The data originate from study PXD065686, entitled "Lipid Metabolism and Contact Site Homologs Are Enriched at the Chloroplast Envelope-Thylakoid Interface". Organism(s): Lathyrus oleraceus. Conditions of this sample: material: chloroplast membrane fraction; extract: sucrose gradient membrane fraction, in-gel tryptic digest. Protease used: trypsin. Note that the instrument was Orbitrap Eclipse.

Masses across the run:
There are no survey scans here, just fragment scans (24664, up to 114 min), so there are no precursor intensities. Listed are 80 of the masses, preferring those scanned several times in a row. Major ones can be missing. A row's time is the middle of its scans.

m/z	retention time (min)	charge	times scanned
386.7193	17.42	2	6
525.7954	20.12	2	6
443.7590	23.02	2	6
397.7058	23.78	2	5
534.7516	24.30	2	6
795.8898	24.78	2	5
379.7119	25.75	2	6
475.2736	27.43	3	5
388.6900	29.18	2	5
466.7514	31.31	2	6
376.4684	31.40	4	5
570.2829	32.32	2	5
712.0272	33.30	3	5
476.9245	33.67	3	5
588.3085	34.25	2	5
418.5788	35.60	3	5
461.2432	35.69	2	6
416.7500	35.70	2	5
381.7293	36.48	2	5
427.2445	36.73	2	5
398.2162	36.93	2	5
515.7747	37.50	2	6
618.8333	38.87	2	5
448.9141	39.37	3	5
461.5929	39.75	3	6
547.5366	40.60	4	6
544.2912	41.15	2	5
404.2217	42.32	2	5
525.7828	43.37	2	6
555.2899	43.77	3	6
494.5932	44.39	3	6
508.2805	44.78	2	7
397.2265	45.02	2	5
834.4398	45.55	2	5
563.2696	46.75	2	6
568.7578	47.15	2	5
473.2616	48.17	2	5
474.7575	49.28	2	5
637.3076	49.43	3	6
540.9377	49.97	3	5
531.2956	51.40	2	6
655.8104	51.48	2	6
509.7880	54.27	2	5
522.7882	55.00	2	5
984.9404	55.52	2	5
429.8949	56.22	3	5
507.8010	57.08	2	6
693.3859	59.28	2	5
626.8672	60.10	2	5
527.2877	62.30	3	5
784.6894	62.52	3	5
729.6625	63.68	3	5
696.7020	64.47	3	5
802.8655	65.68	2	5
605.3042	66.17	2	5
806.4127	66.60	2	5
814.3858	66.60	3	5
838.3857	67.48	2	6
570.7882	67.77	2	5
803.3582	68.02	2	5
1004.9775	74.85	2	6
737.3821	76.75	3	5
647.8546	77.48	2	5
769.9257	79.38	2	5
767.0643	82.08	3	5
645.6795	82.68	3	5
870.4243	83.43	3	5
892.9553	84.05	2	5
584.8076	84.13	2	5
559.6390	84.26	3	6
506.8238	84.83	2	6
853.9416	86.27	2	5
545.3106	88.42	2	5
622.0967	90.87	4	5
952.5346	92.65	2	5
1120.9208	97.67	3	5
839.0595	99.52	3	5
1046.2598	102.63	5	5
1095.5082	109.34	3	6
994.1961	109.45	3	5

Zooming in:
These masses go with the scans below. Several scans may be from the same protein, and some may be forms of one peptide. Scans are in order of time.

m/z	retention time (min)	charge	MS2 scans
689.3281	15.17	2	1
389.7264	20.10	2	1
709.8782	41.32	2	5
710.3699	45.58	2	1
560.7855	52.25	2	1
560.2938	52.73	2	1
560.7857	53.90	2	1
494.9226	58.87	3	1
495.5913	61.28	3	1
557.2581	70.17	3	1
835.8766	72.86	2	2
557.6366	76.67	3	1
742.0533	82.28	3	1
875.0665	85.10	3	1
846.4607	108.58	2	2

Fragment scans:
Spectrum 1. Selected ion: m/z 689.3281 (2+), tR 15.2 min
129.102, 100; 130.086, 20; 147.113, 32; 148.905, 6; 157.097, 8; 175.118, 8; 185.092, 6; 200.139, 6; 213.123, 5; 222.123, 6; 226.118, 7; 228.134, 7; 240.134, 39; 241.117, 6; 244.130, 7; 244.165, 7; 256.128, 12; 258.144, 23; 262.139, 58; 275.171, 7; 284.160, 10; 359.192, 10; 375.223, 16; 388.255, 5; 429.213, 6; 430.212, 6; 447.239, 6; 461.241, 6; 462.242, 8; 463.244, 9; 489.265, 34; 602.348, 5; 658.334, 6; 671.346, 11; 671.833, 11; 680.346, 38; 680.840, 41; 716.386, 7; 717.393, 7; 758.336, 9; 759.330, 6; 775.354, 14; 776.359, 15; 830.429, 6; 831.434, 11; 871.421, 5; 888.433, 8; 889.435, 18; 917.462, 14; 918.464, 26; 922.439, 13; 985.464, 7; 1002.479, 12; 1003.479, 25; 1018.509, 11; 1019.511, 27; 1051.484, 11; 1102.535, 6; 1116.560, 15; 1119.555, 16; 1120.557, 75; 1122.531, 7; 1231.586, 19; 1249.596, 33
Peak assignments: y1 +K = 147.113; y9 = 922.439; y10 +E = 1051.484; y11 +A = 1122.531; b2 +SP = 185.092; b3 +A = 256.128; y1-H2O = 129.102; y1-NH3 = 130.086; a2 = 157.097; a3 = 228.134
Candidate sequences:
1. SPAAESQ[Deamidated]SSSQGLK (prob. 40%)
2. SPAAESQSSSQ[Deamidated]GLK (prob. 30%)
Too few site-determining ions to place the modification firmly.
From: Protein NLRC3 (KIW84_023345, A0A9D4YDX6), if the peptide is right

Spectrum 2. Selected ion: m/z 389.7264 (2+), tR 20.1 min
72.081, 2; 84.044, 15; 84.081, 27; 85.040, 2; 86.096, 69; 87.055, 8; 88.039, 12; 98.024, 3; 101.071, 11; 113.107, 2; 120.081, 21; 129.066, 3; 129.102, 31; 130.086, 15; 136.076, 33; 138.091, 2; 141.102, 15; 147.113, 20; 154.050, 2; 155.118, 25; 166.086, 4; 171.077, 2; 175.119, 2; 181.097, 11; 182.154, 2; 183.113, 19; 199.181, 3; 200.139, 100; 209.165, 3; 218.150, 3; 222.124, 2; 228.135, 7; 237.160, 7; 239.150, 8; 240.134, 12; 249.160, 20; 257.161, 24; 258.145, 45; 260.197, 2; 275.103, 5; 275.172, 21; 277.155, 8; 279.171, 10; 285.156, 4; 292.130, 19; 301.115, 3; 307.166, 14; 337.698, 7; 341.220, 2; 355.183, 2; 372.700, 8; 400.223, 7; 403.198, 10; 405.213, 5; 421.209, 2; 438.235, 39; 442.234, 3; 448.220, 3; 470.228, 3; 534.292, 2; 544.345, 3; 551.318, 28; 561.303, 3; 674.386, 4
Peak assignments: y1 +K = 147.113; y4 +SGF = 438.235; y5 +L = 551.318; b2 +NL = 228.135; b3 +L = 341.220; y1-H2O = 129.102; y1-NH3 = 130.086; y2-NH3 = 277.155; y4-NH3 = 421.209; y5-NH3 = 534.292; a1 = 87.055; a2 = 200.139; int. LSG-H2O = 240.134; int. LSG = 258.145; int. SGF = 292.130; int. LSGF = 405.213; Imm-K-NH3 = 84.081; Imm-L/I = 86.096; Imm-F = 120.081
Candidate sequences:
1. NLLSGFK (prob. 75%)
From: Uncharacterized protein (KIW84_034674, A0A9D4Y3D0), if the peptide is right

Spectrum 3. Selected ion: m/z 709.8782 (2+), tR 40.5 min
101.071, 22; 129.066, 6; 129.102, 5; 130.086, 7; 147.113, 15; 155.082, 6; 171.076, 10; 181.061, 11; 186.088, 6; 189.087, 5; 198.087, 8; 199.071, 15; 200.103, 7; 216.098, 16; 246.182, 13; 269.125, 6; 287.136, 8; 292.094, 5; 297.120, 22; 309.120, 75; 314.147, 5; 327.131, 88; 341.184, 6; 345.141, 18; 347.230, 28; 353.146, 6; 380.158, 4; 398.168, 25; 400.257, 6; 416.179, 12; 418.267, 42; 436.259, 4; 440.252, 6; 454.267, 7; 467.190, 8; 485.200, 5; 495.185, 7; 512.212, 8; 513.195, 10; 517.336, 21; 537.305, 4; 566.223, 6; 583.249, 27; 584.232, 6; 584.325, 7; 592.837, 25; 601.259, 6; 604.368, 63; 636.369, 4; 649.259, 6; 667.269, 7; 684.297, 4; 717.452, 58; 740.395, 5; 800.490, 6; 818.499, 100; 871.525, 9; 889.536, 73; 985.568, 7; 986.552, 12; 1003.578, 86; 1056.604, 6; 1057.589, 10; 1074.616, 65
Peak assignments: y1 +K = 147.113; y2 +V = 246.182; y3 +T = 347.230; y4 +A = 418.267; y5 +V = 517.336; y6 +S = 604.368; y7 +L = 717.452; y8 +T = 818.499; y9 +A = 889.536; y10 +N = 1003.578; y11 +A = 1074.616; b3 +ESQ = 345.141; b4 +A = 416.179; b6 +NA = 601.259; y1-H2O = 129.102; y1-NH3 = 130.086; y4-H2O = 400.257; y8-H2O = 800.490; y9-H2O = 871.525; y10-H2O = 985.568; y10-NH3 = 986.552; y11-H2O = 1056.604; y11-NH3 = 1057.589; y12-H2O 2+ = 592.837; b2-H2O = 199.071; b3-H2O = 327.131; b4-H2O = 398.168; b5-H2O = 512.212; b5-NH3 = 513.195; b6-H2O = 583.249; b6-NH3 = 584.232; b7-H2O = 684.297; a2 = 189.087; int. AN = 186.088; int. SQ-H2O = 198.087; int. QA = 200.103; int. SQ = 216.098; int. SQA-H2O = 269.125; int. SQA = 287.136; int. QAN = 314.147; Imm-Q = 101.071
Candidate sequences:
1. ESQANATLSVATVK (prob. 99%)
From: Protein NLRC3 (KIW84_023345, A0A9D4YDX6)

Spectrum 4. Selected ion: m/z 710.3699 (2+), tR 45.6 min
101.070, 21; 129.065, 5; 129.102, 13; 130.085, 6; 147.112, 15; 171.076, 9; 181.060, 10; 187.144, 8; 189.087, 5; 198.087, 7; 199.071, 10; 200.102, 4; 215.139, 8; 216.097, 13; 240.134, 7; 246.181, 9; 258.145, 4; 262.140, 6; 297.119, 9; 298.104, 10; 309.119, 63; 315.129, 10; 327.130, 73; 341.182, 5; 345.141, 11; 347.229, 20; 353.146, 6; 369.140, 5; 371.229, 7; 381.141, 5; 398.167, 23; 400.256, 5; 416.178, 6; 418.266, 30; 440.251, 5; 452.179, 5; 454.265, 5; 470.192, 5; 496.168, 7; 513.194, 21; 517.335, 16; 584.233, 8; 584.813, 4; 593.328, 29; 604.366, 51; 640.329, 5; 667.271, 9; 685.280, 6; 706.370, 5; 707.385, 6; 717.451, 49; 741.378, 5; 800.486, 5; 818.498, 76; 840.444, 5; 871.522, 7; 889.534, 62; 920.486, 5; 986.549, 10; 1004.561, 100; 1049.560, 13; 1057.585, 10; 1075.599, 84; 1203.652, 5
Against scan 3, the neutral mass is about 0.98 Da heavier. The peaks in common include that scan's y2, y3, y4, y5, y6, y7, y8 and y9. Shifted by that mass: scan 3's y10 to 1004.561, y11 to 1075.599.
Peak assignments: y1 +K = 147.112; y2 +V = 246.181; y3 +T = 347.229; y4 +A = 418.266; y5 +V = 517.335; y6 +S = 604.366; y7 +L = 717.451; y8 +T = 818.498; y9 +A = 889.534; y10 +N[Deamidated] = 1004.561; y11 +A = 1075.599; y12 +Q = 1203.652; b3 +ESQ = 345.141; b4 +A = 416.178; y1-H2O = 129.102; y1-NH3 = 130.085; y4-H2O = 400.256; y8-H2O = 800.486; y9-H2O = 871.522; y10-H2O = 986.549; y11-H2O = 1057.585; y12-H2O 2+ = 593.328; b2-H2O = 199.071; b3-H2O = 327.130; b4-H2O = 398.167; b5-H2O = 513.194; b6-H2O = 584.233; b7-H2O = 685.280; a2 = 189.087; int. TL-CO = 187.144; int. SQ-H2O = 198.087; int. QA = 200.102; int. TL = 215.139; int. SQ = 216.097; int. SVA-H2O = 240.134; int. SVA = 258.145; int. QAN[Deamidated] = 315.129; int. LSVA = 371.229; Imm-Q = 101.070
Candidate sequences:
1. ESQAN[Deamidated]ATLSVATVK (prob. 99%)
From: Protein NLRC3 (KIW84_023345, A0A9D4YDX6)

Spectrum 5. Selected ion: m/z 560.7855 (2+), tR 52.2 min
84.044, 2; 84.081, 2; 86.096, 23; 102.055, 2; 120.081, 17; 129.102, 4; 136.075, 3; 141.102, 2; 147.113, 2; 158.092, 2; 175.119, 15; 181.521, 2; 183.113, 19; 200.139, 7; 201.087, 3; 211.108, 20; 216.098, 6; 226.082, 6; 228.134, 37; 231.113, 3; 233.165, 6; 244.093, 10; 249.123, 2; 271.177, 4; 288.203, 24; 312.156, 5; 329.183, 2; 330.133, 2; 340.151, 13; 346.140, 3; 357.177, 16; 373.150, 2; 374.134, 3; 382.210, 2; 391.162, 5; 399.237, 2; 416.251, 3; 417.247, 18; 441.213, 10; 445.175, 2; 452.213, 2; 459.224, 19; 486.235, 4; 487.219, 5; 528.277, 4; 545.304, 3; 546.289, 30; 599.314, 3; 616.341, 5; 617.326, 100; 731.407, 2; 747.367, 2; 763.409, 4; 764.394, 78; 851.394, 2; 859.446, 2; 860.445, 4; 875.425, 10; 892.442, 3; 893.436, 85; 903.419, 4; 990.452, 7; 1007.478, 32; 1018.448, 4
Peak assignments: y1 +R = 175.119; y2 +L = 288.203; y3 +E = 417.247; y4 +Q[Deamidated] = 546.289; y5 +A = 617.326; y6 +F = 764.394; y7 +E = 893.436; y8 +N = 1007.478; b2 +LN = 228.134; b3 +E = 357.177; y1-NH3 = 158.092; y2-NH3 = 271.177; y3-H2O = 399.237; y4-H2O = 528.277; y5-H2O = 599.314; y6-NH3 = 747.367; y7-H2O = 875.425; y8-NH3 = 990.452; b2-NH3 = 211.108; b3-NH3 = 340.151; b4-H2O = 486.235; b4-NH3 = 487.219; a2 = 200.139; a3 = 329.183; int. AQ[Deamidated] = 201.087; int. NE-CO = 216.098; int. NE-H2O = 226.082; int. NE = 244.093; int. NEF-H2O = 373.150; int. NEF = 391.162; Imm-E-H2O = 84.044; Imm-L/I = 86.096; Imm-E = 102.055; Imm-F = 120.081
Candidate sequences:
1. LNEFAQ[Deamidated]ELR (prob. 99%)
From: Protein NLRC3 (KIW84_023345, A0A9D4YDX6)

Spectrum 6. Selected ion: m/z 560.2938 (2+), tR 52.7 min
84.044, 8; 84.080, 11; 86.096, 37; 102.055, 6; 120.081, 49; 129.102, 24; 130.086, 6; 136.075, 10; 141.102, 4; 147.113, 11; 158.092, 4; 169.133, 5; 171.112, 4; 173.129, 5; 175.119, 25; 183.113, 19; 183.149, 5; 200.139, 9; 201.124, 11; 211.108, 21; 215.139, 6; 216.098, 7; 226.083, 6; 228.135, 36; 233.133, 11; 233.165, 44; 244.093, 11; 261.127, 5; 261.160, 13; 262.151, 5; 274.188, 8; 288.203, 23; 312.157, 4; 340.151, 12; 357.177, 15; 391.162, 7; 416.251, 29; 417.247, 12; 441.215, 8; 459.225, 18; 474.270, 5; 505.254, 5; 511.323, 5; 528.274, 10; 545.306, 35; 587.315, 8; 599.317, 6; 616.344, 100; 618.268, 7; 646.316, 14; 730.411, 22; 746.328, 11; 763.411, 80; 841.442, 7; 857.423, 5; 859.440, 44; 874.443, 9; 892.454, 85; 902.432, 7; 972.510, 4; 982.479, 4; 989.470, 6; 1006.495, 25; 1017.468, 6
Against scan 5, the neutral mass is about 0.98 Da lighter. The peaks in common include scan 5's b2, b3, y1, y2 and y3. Moved by the same mass: that scan's y4 to 545.306, y5 to 616.344, y6 to 763.411, y7 to 892.454, y8 to 1006.495.
Peak assignments: y1 +R = 175.119; y2 +L = 288.203; y3 +E = 417.247; y4 +Q = 545.306; y5 +A = 616.344; y6 +F = 763.411; y7 +E = 892.454; y8 +N = 1006.495; b2 +LN = 228.135; b3 +E = 357.177; y1-NH3 = 158.092; y4-NH3 = 528.274; y5-NH3 = 599.317; y7-H2O = 874.443; y8-NH3 = 989.470; b2-NH3 = 211.108; b3-NH3 = 340.151; a2 = 200.139; int. NE-CO = 216.098; int. NE-H2O = 226.083; int. NE = 244.093; int. NEF = 391.162; Imm-E-H2O = 84.044; Imm-L/I = 86.096; Imm-E = 102.055; Imm-F = 120.081
Candidate sequences:
1. LNEFAQELR (prob. 99%)
From: Protein NLRC3 (KIW84_023345, A0A9D4YDX6)

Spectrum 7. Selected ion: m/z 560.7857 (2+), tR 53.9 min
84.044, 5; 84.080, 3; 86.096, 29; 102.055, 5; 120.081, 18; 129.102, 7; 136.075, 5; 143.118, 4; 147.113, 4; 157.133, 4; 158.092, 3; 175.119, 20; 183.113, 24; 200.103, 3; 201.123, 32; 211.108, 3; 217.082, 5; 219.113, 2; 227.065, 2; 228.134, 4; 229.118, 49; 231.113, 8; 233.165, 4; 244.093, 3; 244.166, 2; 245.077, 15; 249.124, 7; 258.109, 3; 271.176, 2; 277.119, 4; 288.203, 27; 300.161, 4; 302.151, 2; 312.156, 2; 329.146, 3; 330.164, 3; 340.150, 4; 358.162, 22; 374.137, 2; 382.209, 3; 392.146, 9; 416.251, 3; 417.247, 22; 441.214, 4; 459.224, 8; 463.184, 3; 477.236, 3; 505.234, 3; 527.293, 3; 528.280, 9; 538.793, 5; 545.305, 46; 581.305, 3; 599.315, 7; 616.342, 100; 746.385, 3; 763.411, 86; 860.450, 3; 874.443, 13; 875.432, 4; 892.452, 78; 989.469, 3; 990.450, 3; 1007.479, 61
The same precursor as scan 5, but 2 min later. A modification may sit on another residue here, which would move the fragments between the two sites. The peaks in common include that scan's y1, y2, y3 and y8.
Peak assignments: y1 +R = 175.119; y2 +L = 288.203; y3 +E = 417.247; y4 +Q = 545.305; y5 +A = 616.342; y6 +F = 763.411; y6 2+ = 382.209; y7 +E = 892.452; y8 +N[Deamidated] = 1007.479; b2 +LN[Deamidated] = 229.118; b3 +E = 358.162; b4 +F = 505.234; y1-NH3 = 158.092; y2-NH3 = 271.176; y4-H2O = 527.293; y4-NH3 = 528.280; y5-NH3 = 599.315; y5-NH3 2+ = 300.161; y6-NH3 = 746.385; y7-H2O = 874.443; y7-NH3 = 875.432; y8-H2O = 989.469; y8-NH3 = 990.450; b2-H2O = 211.108; b3-H2O = 340.150; a2 = 201.123; a3 = 330.164; a4 = 477.236; int. AQ = 200.103; int. N[Deamidated]E-CO = 217.082; int. FA = 219.113; int. N[Deamidated]E-H2O = 227.065; int. N[Deamidated]E = 245.077; int. EF-CO = 249.124; int. QE = 258.109; int. EF = 277.119; int. AQE = 329.146; int. N[Deamidated]EF-H2O = 374.137; int. N[Deamidated]EF = 392.146; int. N[Deamidated]EFA = 463.184; Imm-E-H2O = 84.044; Imm-L/I = 86.096; Imm-E = 102.055; Imm-F = 120.081
Candidate sequences:
1. LN[Deamidated]EFAQELR (prob. 99%)
From: Protein NLRC3 (KIW84_023345, A0A9D4YDX6)

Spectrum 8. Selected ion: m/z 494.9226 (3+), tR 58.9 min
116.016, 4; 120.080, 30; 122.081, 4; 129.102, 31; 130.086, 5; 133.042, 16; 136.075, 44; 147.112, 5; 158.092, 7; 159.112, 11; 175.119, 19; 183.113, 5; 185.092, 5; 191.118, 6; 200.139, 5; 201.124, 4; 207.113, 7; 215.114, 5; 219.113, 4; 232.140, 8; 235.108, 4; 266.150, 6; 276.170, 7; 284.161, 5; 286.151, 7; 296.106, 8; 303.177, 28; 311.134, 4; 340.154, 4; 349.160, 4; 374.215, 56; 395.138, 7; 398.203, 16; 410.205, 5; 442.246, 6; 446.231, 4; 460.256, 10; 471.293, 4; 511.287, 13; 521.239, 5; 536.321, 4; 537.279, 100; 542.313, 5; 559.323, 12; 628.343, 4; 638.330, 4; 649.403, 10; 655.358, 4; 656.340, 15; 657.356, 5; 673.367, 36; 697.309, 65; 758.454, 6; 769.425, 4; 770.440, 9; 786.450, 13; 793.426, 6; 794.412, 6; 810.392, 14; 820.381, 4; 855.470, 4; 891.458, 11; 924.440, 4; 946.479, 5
Peak assignments: y1 +R = 175.119; y2 +G = 232.140; y3 +A = 303.177; y4 +A = 374.215; y5 +Y = 537.279; y6 +C[Carbamidomethyl] = 697.309; y6 2+ = 349.160; y7 +L = 810.392; y8 +N = 924.440; b2 +KF = 276.170; b4 +PS = 460.256; b5 +V = 559.323; b6 +N = 673.367; b7 +L = 786.450; b8 +C[Carbamidomethyl] = 946.479; y1-NH3 = 158.092; y2-NH3 = 215.114; y3-NH3 = 286.151; b4-H2O = 442.246; b6-H2O = 655.358; b6-NH3 = 656.340; b7-NH3 = 769.425; a7 = 758.454; int. PS = 185.092; int. YA-CO = 207.113; int. YA = 235.108; int. PSV-H2O = 266.150; int. PSV = 284.161; int. C[Carbamidomethyl]YA = 395.138; int. PSVN = 398.203; int. PSVNL = 511.287; Imm-F = 120.080; Imm-C(cam) = 133.042; Imm-Y = 136.075
Candidate sequences:
1. KFPSVNLC[Carbamidomethyl]YAAGR (prob. 99%)
From: 1-deoxy-D-xylulose-5-phosphate reductoisomerase (KIW84_046107, A0A9D4XM75)

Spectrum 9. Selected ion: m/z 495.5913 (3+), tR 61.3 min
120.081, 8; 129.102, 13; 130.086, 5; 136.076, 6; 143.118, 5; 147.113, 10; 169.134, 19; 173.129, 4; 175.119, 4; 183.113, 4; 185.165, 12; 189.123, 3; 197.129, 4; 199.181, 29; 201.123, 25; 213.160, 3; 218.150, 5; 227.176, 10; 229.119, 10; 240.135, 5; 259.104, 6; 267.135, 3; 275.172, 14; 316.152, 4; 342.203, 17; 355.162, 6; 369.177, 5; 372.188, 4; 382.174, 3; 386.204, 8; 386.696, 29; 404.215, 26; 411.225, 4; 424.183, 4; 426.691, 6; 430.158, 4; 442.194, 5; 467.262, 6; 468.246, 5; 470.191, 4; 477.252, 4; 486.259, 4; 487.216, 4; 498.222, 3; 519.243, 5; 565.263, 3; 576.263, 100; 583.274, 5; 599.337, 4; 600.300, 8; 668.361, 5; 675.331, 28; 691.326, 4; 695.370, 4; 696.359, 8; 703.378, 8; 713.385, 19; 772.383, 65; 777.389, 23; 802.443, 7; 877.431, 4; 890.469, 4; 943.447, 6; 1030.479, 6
Peak assignments: y1 +K = 147.113; y2 +A = 218.150; y3 +G = 275.172; y4 +E = 404.215; y5 +D = 519.243; y6 +G = 576.263; y7 +V = 675.331; y8 +P = 772.383; y8 2+ = 386.696; y10 +GN = 943.447; y11 +S = 1030.479; b2 +IL = 227.176; b3 +D = 342.203; b6 +LSG = 599.337; b7 +N = 713.385; y1-H2O = 129.102; y1-NH3 = 130.086; y2-NH3 = 201.123; y4-H2O = 386.204; b7-H2O = 695.370; b7-NH3 = 696.359; a2 = 199.181; int. PV-CO = 169.134; int. PV = 197.129; int. LD = 229.119; int. SGN = 259.104; int. DLS = 316.152; int. PVGD = 369.177; int. LSGN = 372.188; int. PVGDE = 498.222
Candidate sequences:
1. ILDLSGNPVGDEGAK (prob. 99%)
From: Protein NLRC3 (KIW84_023345, A0A9D4YDX6)

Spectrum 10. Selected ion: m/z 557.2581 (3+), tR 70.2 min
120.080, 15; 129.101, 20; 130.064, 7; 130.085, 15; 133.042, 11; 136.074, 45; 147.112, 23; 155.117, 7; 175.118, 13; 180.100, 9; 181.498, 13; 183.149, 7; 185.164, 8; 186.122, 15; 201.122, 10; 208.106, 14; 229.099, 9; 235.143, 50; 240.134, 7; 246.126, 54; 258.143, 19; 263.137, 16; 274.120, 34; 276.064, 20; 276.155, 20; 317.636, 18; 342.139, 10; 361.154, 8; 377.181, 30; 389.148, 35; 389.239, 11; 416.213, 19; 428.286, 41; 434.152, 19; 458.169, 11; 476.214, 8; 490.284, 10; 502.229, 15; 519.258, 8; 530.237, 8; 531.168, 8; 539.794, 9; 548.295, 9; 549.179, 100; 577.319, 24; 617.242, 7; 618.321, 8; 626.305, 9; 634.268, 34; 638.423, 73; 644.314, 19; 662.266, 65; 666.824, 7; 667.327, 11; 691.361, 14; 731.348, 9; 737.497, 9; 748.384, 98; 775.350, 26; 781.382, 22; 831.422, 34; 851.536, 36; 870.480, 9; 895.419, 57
Peak assignments: y1 +K = 147.112; y2 +E = 276.155; y3 +I = 389.239; y4 +T = 490.284; y5 +S = 577.319; y6 +N = 691.361; y7 +G = 748.384; y8 +M[Oxidation] = 895.419; b2 +C[Carbamidomethyl]L = 274.120; b3 +C[Carbamidomethyl] = 434.152; b4 +D = 549.179; b5 +I = 662.266; b6 +L = 775.350; y1-H2O = 129.101; y1-NH3 = 130.085; y2-H2O = 258.143; y8-CH4SO = 831.422; b4-H2O = 531.168; a1 = 133.042; a2 = 246.126; a5 = 634.268; int. C[Carbamidomethyl]D = 276.064; int. LC[Carbamidomethyl]D = 389.148; int. NSTI = 416.213; int. LC[Carbamidomethyl]DI = 502.229
Candidate sequences:
1. C[Carbamidomethyl]LC[Carbamidomethyl]DILM[Oxidation]GNSTIEK (prob. 99%)
From: Protein NLRC3 (KIW84_023345, A0A9D4YDX6)

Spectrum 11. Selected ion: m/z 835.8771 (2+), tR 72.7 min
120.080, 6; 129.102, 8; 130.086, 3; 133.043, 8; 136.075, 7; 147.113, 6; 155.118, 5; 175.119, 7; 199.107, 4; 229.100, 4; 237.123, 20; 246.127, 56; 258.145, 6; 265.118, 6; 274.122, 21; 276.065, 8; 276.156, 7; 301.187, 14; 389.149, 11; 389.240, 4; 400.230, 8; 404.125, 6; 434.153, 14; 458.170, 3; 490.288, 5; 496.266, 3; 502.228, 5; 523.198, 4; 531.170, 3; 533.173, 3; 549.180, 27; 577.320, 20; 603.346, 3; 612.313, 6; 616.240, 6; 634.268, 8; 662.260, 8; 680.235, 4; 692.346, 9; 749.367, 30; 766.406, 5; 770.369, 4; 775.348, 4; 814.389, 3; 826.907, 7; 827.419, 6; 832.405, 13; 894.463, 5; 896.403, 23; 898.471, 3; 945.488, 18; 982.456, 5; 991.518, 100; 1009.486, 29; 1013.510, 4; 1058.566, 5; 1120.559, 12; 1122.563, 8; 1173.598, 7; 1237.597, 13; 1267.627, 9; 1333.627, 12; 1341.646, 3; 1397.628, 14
Compared with scan 10, this peptide measures about 0.99 Da heavier. The peaks in common include scan 10's b4, b5, b6, y1, y2, y3, y4 and y5. Moved by the same mass: that scan's y6 to 692.346, y7 to 749.367, y8 to 896.403.
Peak assignments: y1 +K = 147.113; y2 +E = 276.156; y3 +I = 389.240; y4 +T = 490.288; y5 +S = 577.320; y6 +N[Deamidated] = 692.346; y7 +G = 749.367; y8 +M[Oxidation] = 896.403; y9 +L = 1009.486; y10 +I = 1122.563; y11 +D = 1237.597; y12 +C[Carbamidomethyl] = 1397.628; b2 +C[Carbamidomethyl]L = 274.122; b3 +C[Carbamidomethyl] = 434.153; b4 +D = 549.180; b5 +I = 662.260; b6 +L = 775.348; y1-H2O = 129.102; y1-NH3 = 130.086; y2-H2O = 258.145; y8-CH4SO = 832.405; y9-CH4SO = 945.488; y10-CH4SO = 1058.566; y11-CH4SO = 1173.598; y12-CH4SO = 1333.627; b4-H2O = 531.170; a1 = 133.043; a2 = 246.127; a5 = 634.268; int. C[Carbamidomethyl]D = 276.065; int. LC[Carbamidomethyl]D = 389.149
Candidate sequences:
1. C[Carbamidomethyl]LC[Carbamidomethyl]DILM[Oxidation]GN[Deamidated]STIEK (prob. 99%)
From: Protein NLRC3 (KIW84_023345, A0A9D4YDX6)

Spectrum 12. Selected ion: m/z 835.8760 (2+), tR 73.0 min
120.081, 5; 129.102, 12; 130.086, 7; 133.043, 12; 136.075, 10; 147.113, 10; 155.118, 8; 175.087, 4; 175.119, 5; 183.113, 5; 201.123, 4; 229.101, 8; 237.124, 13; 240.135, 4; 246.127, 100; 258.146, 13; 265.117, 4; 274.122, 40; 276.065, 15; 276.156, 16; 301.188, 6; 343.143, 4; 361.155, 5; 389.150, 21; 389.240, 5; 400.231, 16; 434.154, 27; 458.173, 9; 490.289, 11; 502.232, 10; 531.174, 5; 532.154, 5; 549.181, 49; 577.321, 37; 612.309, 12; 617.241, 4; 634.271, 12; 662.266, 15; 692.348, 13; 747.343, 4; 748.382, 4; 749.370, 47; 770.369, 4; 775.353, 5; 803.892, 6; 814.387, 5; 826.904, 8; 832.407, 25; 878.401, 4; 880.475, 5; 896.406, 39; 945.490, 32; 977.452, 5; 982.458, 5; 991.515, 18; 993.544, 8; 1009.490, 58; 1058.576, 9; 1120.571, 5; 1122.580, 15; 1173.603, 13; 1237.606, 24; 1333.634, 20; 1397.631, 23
Same precursor as scan 11 and at about the same time. Shared peaks include that scan's y5, y6, y7, y8, y9, y10, y11 and y12.
Peak assignments: y1 +K = 147.113; y2 +E = 276.156; y3 +I = 389.240; y4 +T = 490.289; y5 +S = 577.321; y6 +N[Deamidated] = 692.348; y7 +G = 749.370; y8 +M[Oxidation] = 896.406; y9 +L = 1009.490; y10 +I = 1122.580; y11 +D = 1237.606; y12 +C[Carbamidomethyl] = 1397.631; b2 +C[Carbamidomethyl]L = 274.122; b3 +C[Carbamidomethyl] = 434.154; b4 +D = 549.181; b5 +I = 662.266; b6 +L = 775.353; y1-H2O = 129.102; y1-NH3 = 130.086; y2-H2O = 258.146; y8-CH4SO = 832.407; y8-H2O = 878.401; y9-CH4SO = 945.490; y10-CH4SO = 1058.576; y11-CH4SO = 1173.603; y12-CH4SO = 1333.634; y13-NH3 2+ = 747.343; b4-H2O = 531.174; a1 = 133.043; a2 = 246.127; a5 = 634.271; int. C[Carbamidomethyl]D = 276.065; int. LC[Carbamidomethyl]D = 389.150; int. LC[Carbamidomethyl]DI = 502.232
Candidate sequences:
1. C[Carbamidomethyl]LC[Carbamidomethyl]DILM[Oxidation]GN[Deamidated]STIEK (prob. 99%)
From: Protein NLRC3 (KIW84_023345, A0A9D4YDX6)

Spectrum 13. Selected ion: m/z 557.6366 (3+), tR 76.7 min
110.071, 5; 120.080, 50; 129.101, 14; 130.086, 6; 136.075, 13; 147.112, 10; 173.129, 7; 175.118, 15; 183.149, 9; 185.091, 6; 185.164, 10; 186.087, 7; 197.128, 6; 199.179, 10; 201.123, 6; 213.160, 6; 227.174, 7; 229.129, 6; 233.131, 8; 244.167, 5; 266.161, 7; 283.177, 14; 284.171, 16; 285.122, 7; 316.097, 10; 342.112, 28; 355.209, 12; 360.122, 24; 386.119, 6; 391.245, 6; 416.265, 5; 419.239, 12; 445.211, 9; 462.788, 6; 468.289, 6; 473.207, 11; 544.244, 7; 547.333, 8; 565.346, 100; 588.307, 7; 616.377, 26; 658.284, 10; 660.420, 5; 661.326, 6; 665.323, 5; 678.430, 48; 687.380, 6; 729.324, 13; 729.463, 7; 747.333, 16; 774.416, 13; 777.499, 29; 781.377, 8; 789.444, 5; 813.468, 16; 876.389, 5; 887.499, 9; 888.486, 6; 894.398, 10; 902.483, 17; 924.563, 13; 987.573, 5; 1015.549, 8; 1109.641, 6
Peak assignments: y1 +K = 147.112; y2 +H = 284.171; y3 +A = 355.209; y4 +L = 468.289; y5 +P = 565.346; y5 2+ = 283.177; y6 +L = 678.430; y7 +V = 777.499; y8 +F = 924.563; y8 2+ = 462.788; y11 +GGA = 1109.641; b8 = 747.333; b9 +F = 894.398; y1-H2O = 129.101; y1-NH3 = 130.086; y2-H2O = 266.161; b3-H2O = 360.122; b4-H2O = 473.207; b5-H2O = 544.244; b7-H2O = 658.284; b8-H2O = 729.324; b9-H2O = 876.389; int. VL-CO = 185.164; int. AGG = 186.087; int. VL = 213.160; int. PLAH = 419.239; Imm-H = 110.071; Imm-F = 120.080
Candidate sequences:
1. ETM[Oxidation]IAGGAFVLPLAHK (prob. 99%)
From: 1-deoxy-D-xylulose-5-phosphate reductoisomerase (KIW84_046107, A0A9D4XM75)

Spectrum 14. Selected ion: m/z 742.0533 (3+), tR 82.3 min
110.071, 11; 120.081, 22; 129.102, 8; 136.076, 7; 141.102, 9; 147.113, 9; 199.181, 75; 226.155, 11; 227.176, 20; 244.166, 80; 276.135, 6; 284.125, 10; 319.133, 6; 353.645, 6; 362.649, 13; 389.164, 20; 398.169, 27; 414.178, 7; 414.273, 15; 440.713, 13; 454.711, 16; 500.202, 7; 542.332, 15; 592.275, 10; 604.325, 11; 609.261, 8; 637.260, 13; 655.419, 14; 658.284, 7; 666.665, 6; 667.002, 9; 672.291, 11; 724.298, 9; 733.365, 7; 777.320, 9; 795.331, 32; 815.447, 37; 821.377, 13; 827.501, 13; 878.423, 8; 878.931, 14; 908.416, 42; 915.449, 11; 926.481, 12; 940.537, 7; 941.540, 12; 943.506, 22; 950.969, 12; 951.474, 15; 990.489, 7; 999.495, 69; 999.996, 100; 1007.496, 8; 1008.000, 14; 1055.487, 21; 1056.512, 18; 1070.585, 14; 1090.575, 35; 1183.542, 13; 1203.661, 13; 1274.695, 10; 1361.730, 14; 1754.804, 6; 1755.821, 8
Peak assignments: y1 +K = 147.113; y2 +P = 244.166; y4 +GL = 414.273; y5 +Q = 542.332; y6 +I = 655.419; y7 +C[Carbamidomethyl] = 815.447; y8 +Q = 943.506; y9 +F = 1090.575; y10 +I = 1203.661; y11 +A = 1274.695; y12 +S = 1361.730; y16 2+ = 915.449; y17 2+ +A = 950.969; y18 2+ +P = 999.495; y18 3+ = 666.665; b2 +IL = 227.176; y1-H2O = 129.102; y2-H2O = 226.155; y8-NH3 = 926.481; y18-H2O 2+ = 990.489; a2 = 199.181; int. FQ = 276.135; int. PAD = 284.125; int. PADSE = 500.202; int. PADSEH = 637.260; Imm-H = 110.071; Imm-F = 120.081; y18 3+ iso1 = 667.002; y17 2+ iso1 = 951.474; y18 2+ iso1 = 999.996
Candidate sequences:
1. ILPADSEHSAIFQC[Carbamidomethyl]IQGLPK (prob. 99%)
From: 1-deoxy-D-xylulose-5-phosphate reductoisomerase (KIW84_046107, A0A9D4XM75)

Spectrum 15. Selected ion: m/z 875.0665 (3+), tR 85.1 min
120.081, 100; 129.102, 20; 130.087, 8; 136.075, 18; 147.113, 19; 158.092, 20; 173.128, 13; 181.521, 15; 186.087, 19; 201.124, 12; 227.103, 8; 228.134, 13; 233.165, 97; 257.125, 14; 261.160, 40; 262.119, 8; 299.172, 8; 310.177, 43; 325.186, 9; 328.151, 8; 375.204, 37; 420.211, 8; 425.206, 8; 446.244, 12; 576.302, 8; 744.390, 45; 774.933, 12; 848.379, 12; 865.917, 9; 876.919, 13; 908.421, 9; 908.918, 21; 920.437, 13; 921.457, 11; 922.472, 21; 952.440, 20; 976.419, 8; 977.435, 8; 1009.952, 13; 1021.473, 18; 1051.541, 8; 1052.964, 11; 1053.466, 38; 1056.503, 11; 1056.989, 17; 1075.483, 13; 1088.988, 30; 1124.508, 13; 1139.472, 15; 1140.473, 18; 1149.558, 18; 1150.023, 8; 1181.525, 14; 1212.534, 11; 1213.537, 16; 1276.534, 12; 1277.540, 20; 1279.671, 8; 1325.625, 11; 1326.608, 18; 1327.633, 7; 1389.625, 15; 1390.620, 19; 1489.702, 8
Peak assignments: y1 +K = 147.113; y2 +Y = 310.177; y3 +D = 425.206; y7 = 976.419; y8 +Y = 1139.472; y9 +H = 1276.534; y10 +L = 1389.625; y14 2+ = 908.421; y17 2+ +SDS = 1052.964; b2 +FL = 261.160; b3 +N = 375.204; b4 +A = 446.244; y1-H2O = 129.102; y1-NH3 = 130.087; y8-CH4SO = 1075.483; y9-CH4SO = 1212.534; y10-CH4SO = 1325.625; b17-H2O 2+ = 952.440; a2 = 233.165; int. NA-CO = 158.092; int. TV-CO = 173.128; int. NA = 186.087; int. TV = 201.124; int. PE = 227.103; int. LN = 228.134; int. NAA = 257.125; int. LNA = 299.172; int. PET = 328.151; Imm-F = 120.081; Imm-Y = 136.075; y14 2+ iso1 = 908.918; y17 2+ iso1 = 1053.466; y8 iso1 = 1140.473; y9-CH4SO iso1 = 1213.537; y9 iso1 = 1277.540; y10 iso1 = 1390.620
Candidate sequences:
1. FLNAASDSPETVLHYEFM[Oxidation]QDYK picked at isotope +2 (prob. 70%)
2. FLNAASDSPETVLHYEFM[Oxidation]Q[Deamidated]DYK picked at isotope +1 (prob. 25%)
The 1 Da shift has two readings: isotope or deamidation.
From: 7-hydroxymethyl chlorophyll a reductase, chloroplastic (KIW84_063495, A0A9D4W8Y7)

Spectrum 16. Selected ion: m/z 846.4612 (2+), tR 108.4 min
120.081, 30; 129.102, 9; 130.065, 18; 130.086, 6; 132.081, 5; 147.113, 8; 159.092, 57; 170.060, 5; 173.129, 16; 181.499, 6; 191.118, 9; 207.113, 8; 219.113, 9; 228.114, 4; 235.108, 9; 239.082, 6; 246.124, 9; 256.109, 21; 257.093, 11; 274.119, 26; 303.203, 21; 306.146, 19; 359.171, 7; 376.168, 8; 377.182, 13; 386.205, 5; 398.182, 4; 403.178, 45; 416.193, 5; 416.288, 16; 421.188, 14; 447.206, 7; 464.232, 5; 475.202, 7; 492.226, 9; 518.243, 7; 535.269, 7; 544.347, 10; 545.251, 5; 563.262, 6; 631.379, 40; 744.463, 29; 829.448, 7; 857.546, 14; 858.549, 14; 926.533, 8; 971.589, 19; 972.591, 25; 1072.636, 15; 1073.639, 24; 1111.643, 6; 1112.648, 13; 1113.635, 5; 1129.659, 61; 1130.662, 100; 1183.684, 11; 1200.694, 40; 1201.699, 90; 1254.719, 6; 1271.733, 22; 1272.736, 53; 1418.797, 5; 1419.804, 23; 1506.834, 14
Peak assignments: y1 +K = 147.113; y3 +GV = 303.203; y4 +L = 416.288; y5 +Q = 544.347; y6 +S = 631.379; y7 +L = 744.463; y8 +L = 857.546; y9 +N = 971.589; y10 +T = 1072.636; y11 +G = 1129.659; y12 +A = 1200.694; y13 +A = 1271.733; y14 +F = 1418.797; b2 +WS = 274.119; b3 +F = 421.188; b4 +A = 492.226; b5 +A = 563.262; y1-H2O = 129.102; y1-NH3 = 130.086; y11-H2O = 1111.643; b2-H2O = 256.109; b3-H2O = 403.178; b5-H2O = 545.251; a2 = 246.124; a4 = 464.232; a5 = 535.269; int. FA-CO = 191.118; int. SF-CO = 207.113; int. FA = 219.113; int. SF = 235.108; int. SFA = 306.146; int. SFAA = 377.182; int. GTNL = 386.205; Imm-F = 120.081; Imm-W = 159.092; y8 iso1 = 858.549
Candidate sequences:
1. WSFAAGTNLLSQLGVK (prob. 99%)
From: Protein NLRC3 (KIW84_023345, A0A9D4YDX6)

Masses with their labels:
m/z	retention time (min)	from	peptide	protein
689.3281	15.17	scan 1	SPAAESQ[Deamidated]SSSQGLK (only a guess)	Protein NLRC3 (A0A9D4YDX6), if the peptide is right
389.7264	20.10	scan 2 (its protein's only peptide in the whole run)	NLLSGFK (uncertain)	Uncharacterized protein (A0A9D4Y3D0), if the peptide is right (rests on one peptide)
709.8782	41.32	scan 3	ESQANATLSVATVK	Protein NLRC3 (A0A9D4YDX6)
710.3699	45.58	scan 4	ESQAN[Deamidated]ATLSVATVK	Protein NLRC3 (A0A9D4YDX6)
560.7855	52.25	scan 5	LNEFAQ[Deamidated]ELR	Protein NLRC3 (A0A9D4YDX6)
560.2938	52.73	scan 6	LNEFAQELR	Protein NLRC3 (A0A9D4YDX6)
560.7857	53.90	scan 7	LN[Deamidated]EFAQELR	Protein NLRC3 (A0A9D4YDX6)
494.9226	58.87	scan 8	KFPSVNLC[Carbamidomethyl]YAAGR	1-deoxy-D-xylulose-5-phosphate reductoisomerase (A0A9D4XM75)
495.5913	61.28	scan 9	ILDLSGNPVGDEGAK	Protein NLRC3 (A0A9D4YDX6)
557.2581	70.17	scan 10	C[Carbamidomethyl]LC[Carbamidomethyl]DILM[Oxidation]GNSTIEK	Protein NLRC3 (A0A9D4YDX6)
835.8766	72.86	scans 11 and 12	C[Carbamidomethyl]LC[Carbamidomethyl]DILM[Oxidation]GN[Deamidated]STIEK	Protein NLRC3 (A0A9D4YDX6)
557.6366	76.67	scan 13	ETM[Oxidation]IAGGAFVLPLAHK	1-deoxy-D-xylulose-5-phosphate reductoisomerase (A0A9D4XM75)
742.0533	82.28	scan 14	ILPADSEHSAIFQC[Carbamidomethyl]IQGLPK	1-deoxy-D-xylulose-5-phosphate reductoisomerase (A0A9D4XM75)
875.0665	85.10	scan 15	FLNAASDSPETVLHYEFM[Oxidation]QDYK picked at isotope +2 (uncertain)	7-hydroxymethyl chlorophyll a reductase, chloroplastic (A0A9D4W8Y7)
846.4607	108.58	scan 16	WSFAAGTNLLSQLGVK	Protein NLRC3 (A0A9D4YDX6)

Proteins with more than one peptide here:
- Scans 3, 4, 5, 6, 7, 9, 10, 11, 12 and 16: 5 peptides of Protein NLRC3 (KIW84_023345, A0A9D4YDX6). These scans cover residues 79-92, 142-157, 166-174 and 234-262 of its 609 residues. Scan 1 may belong here too.
- Scans 8, 13 and 14: 3 peptides of 1-deoxy-D-xylulose-5-phosphate reductoisomerase (KIW84_046107, A0A9D4XM75). These scans cover residues 200-215, 220-239 and 381-393 of its 467 residues.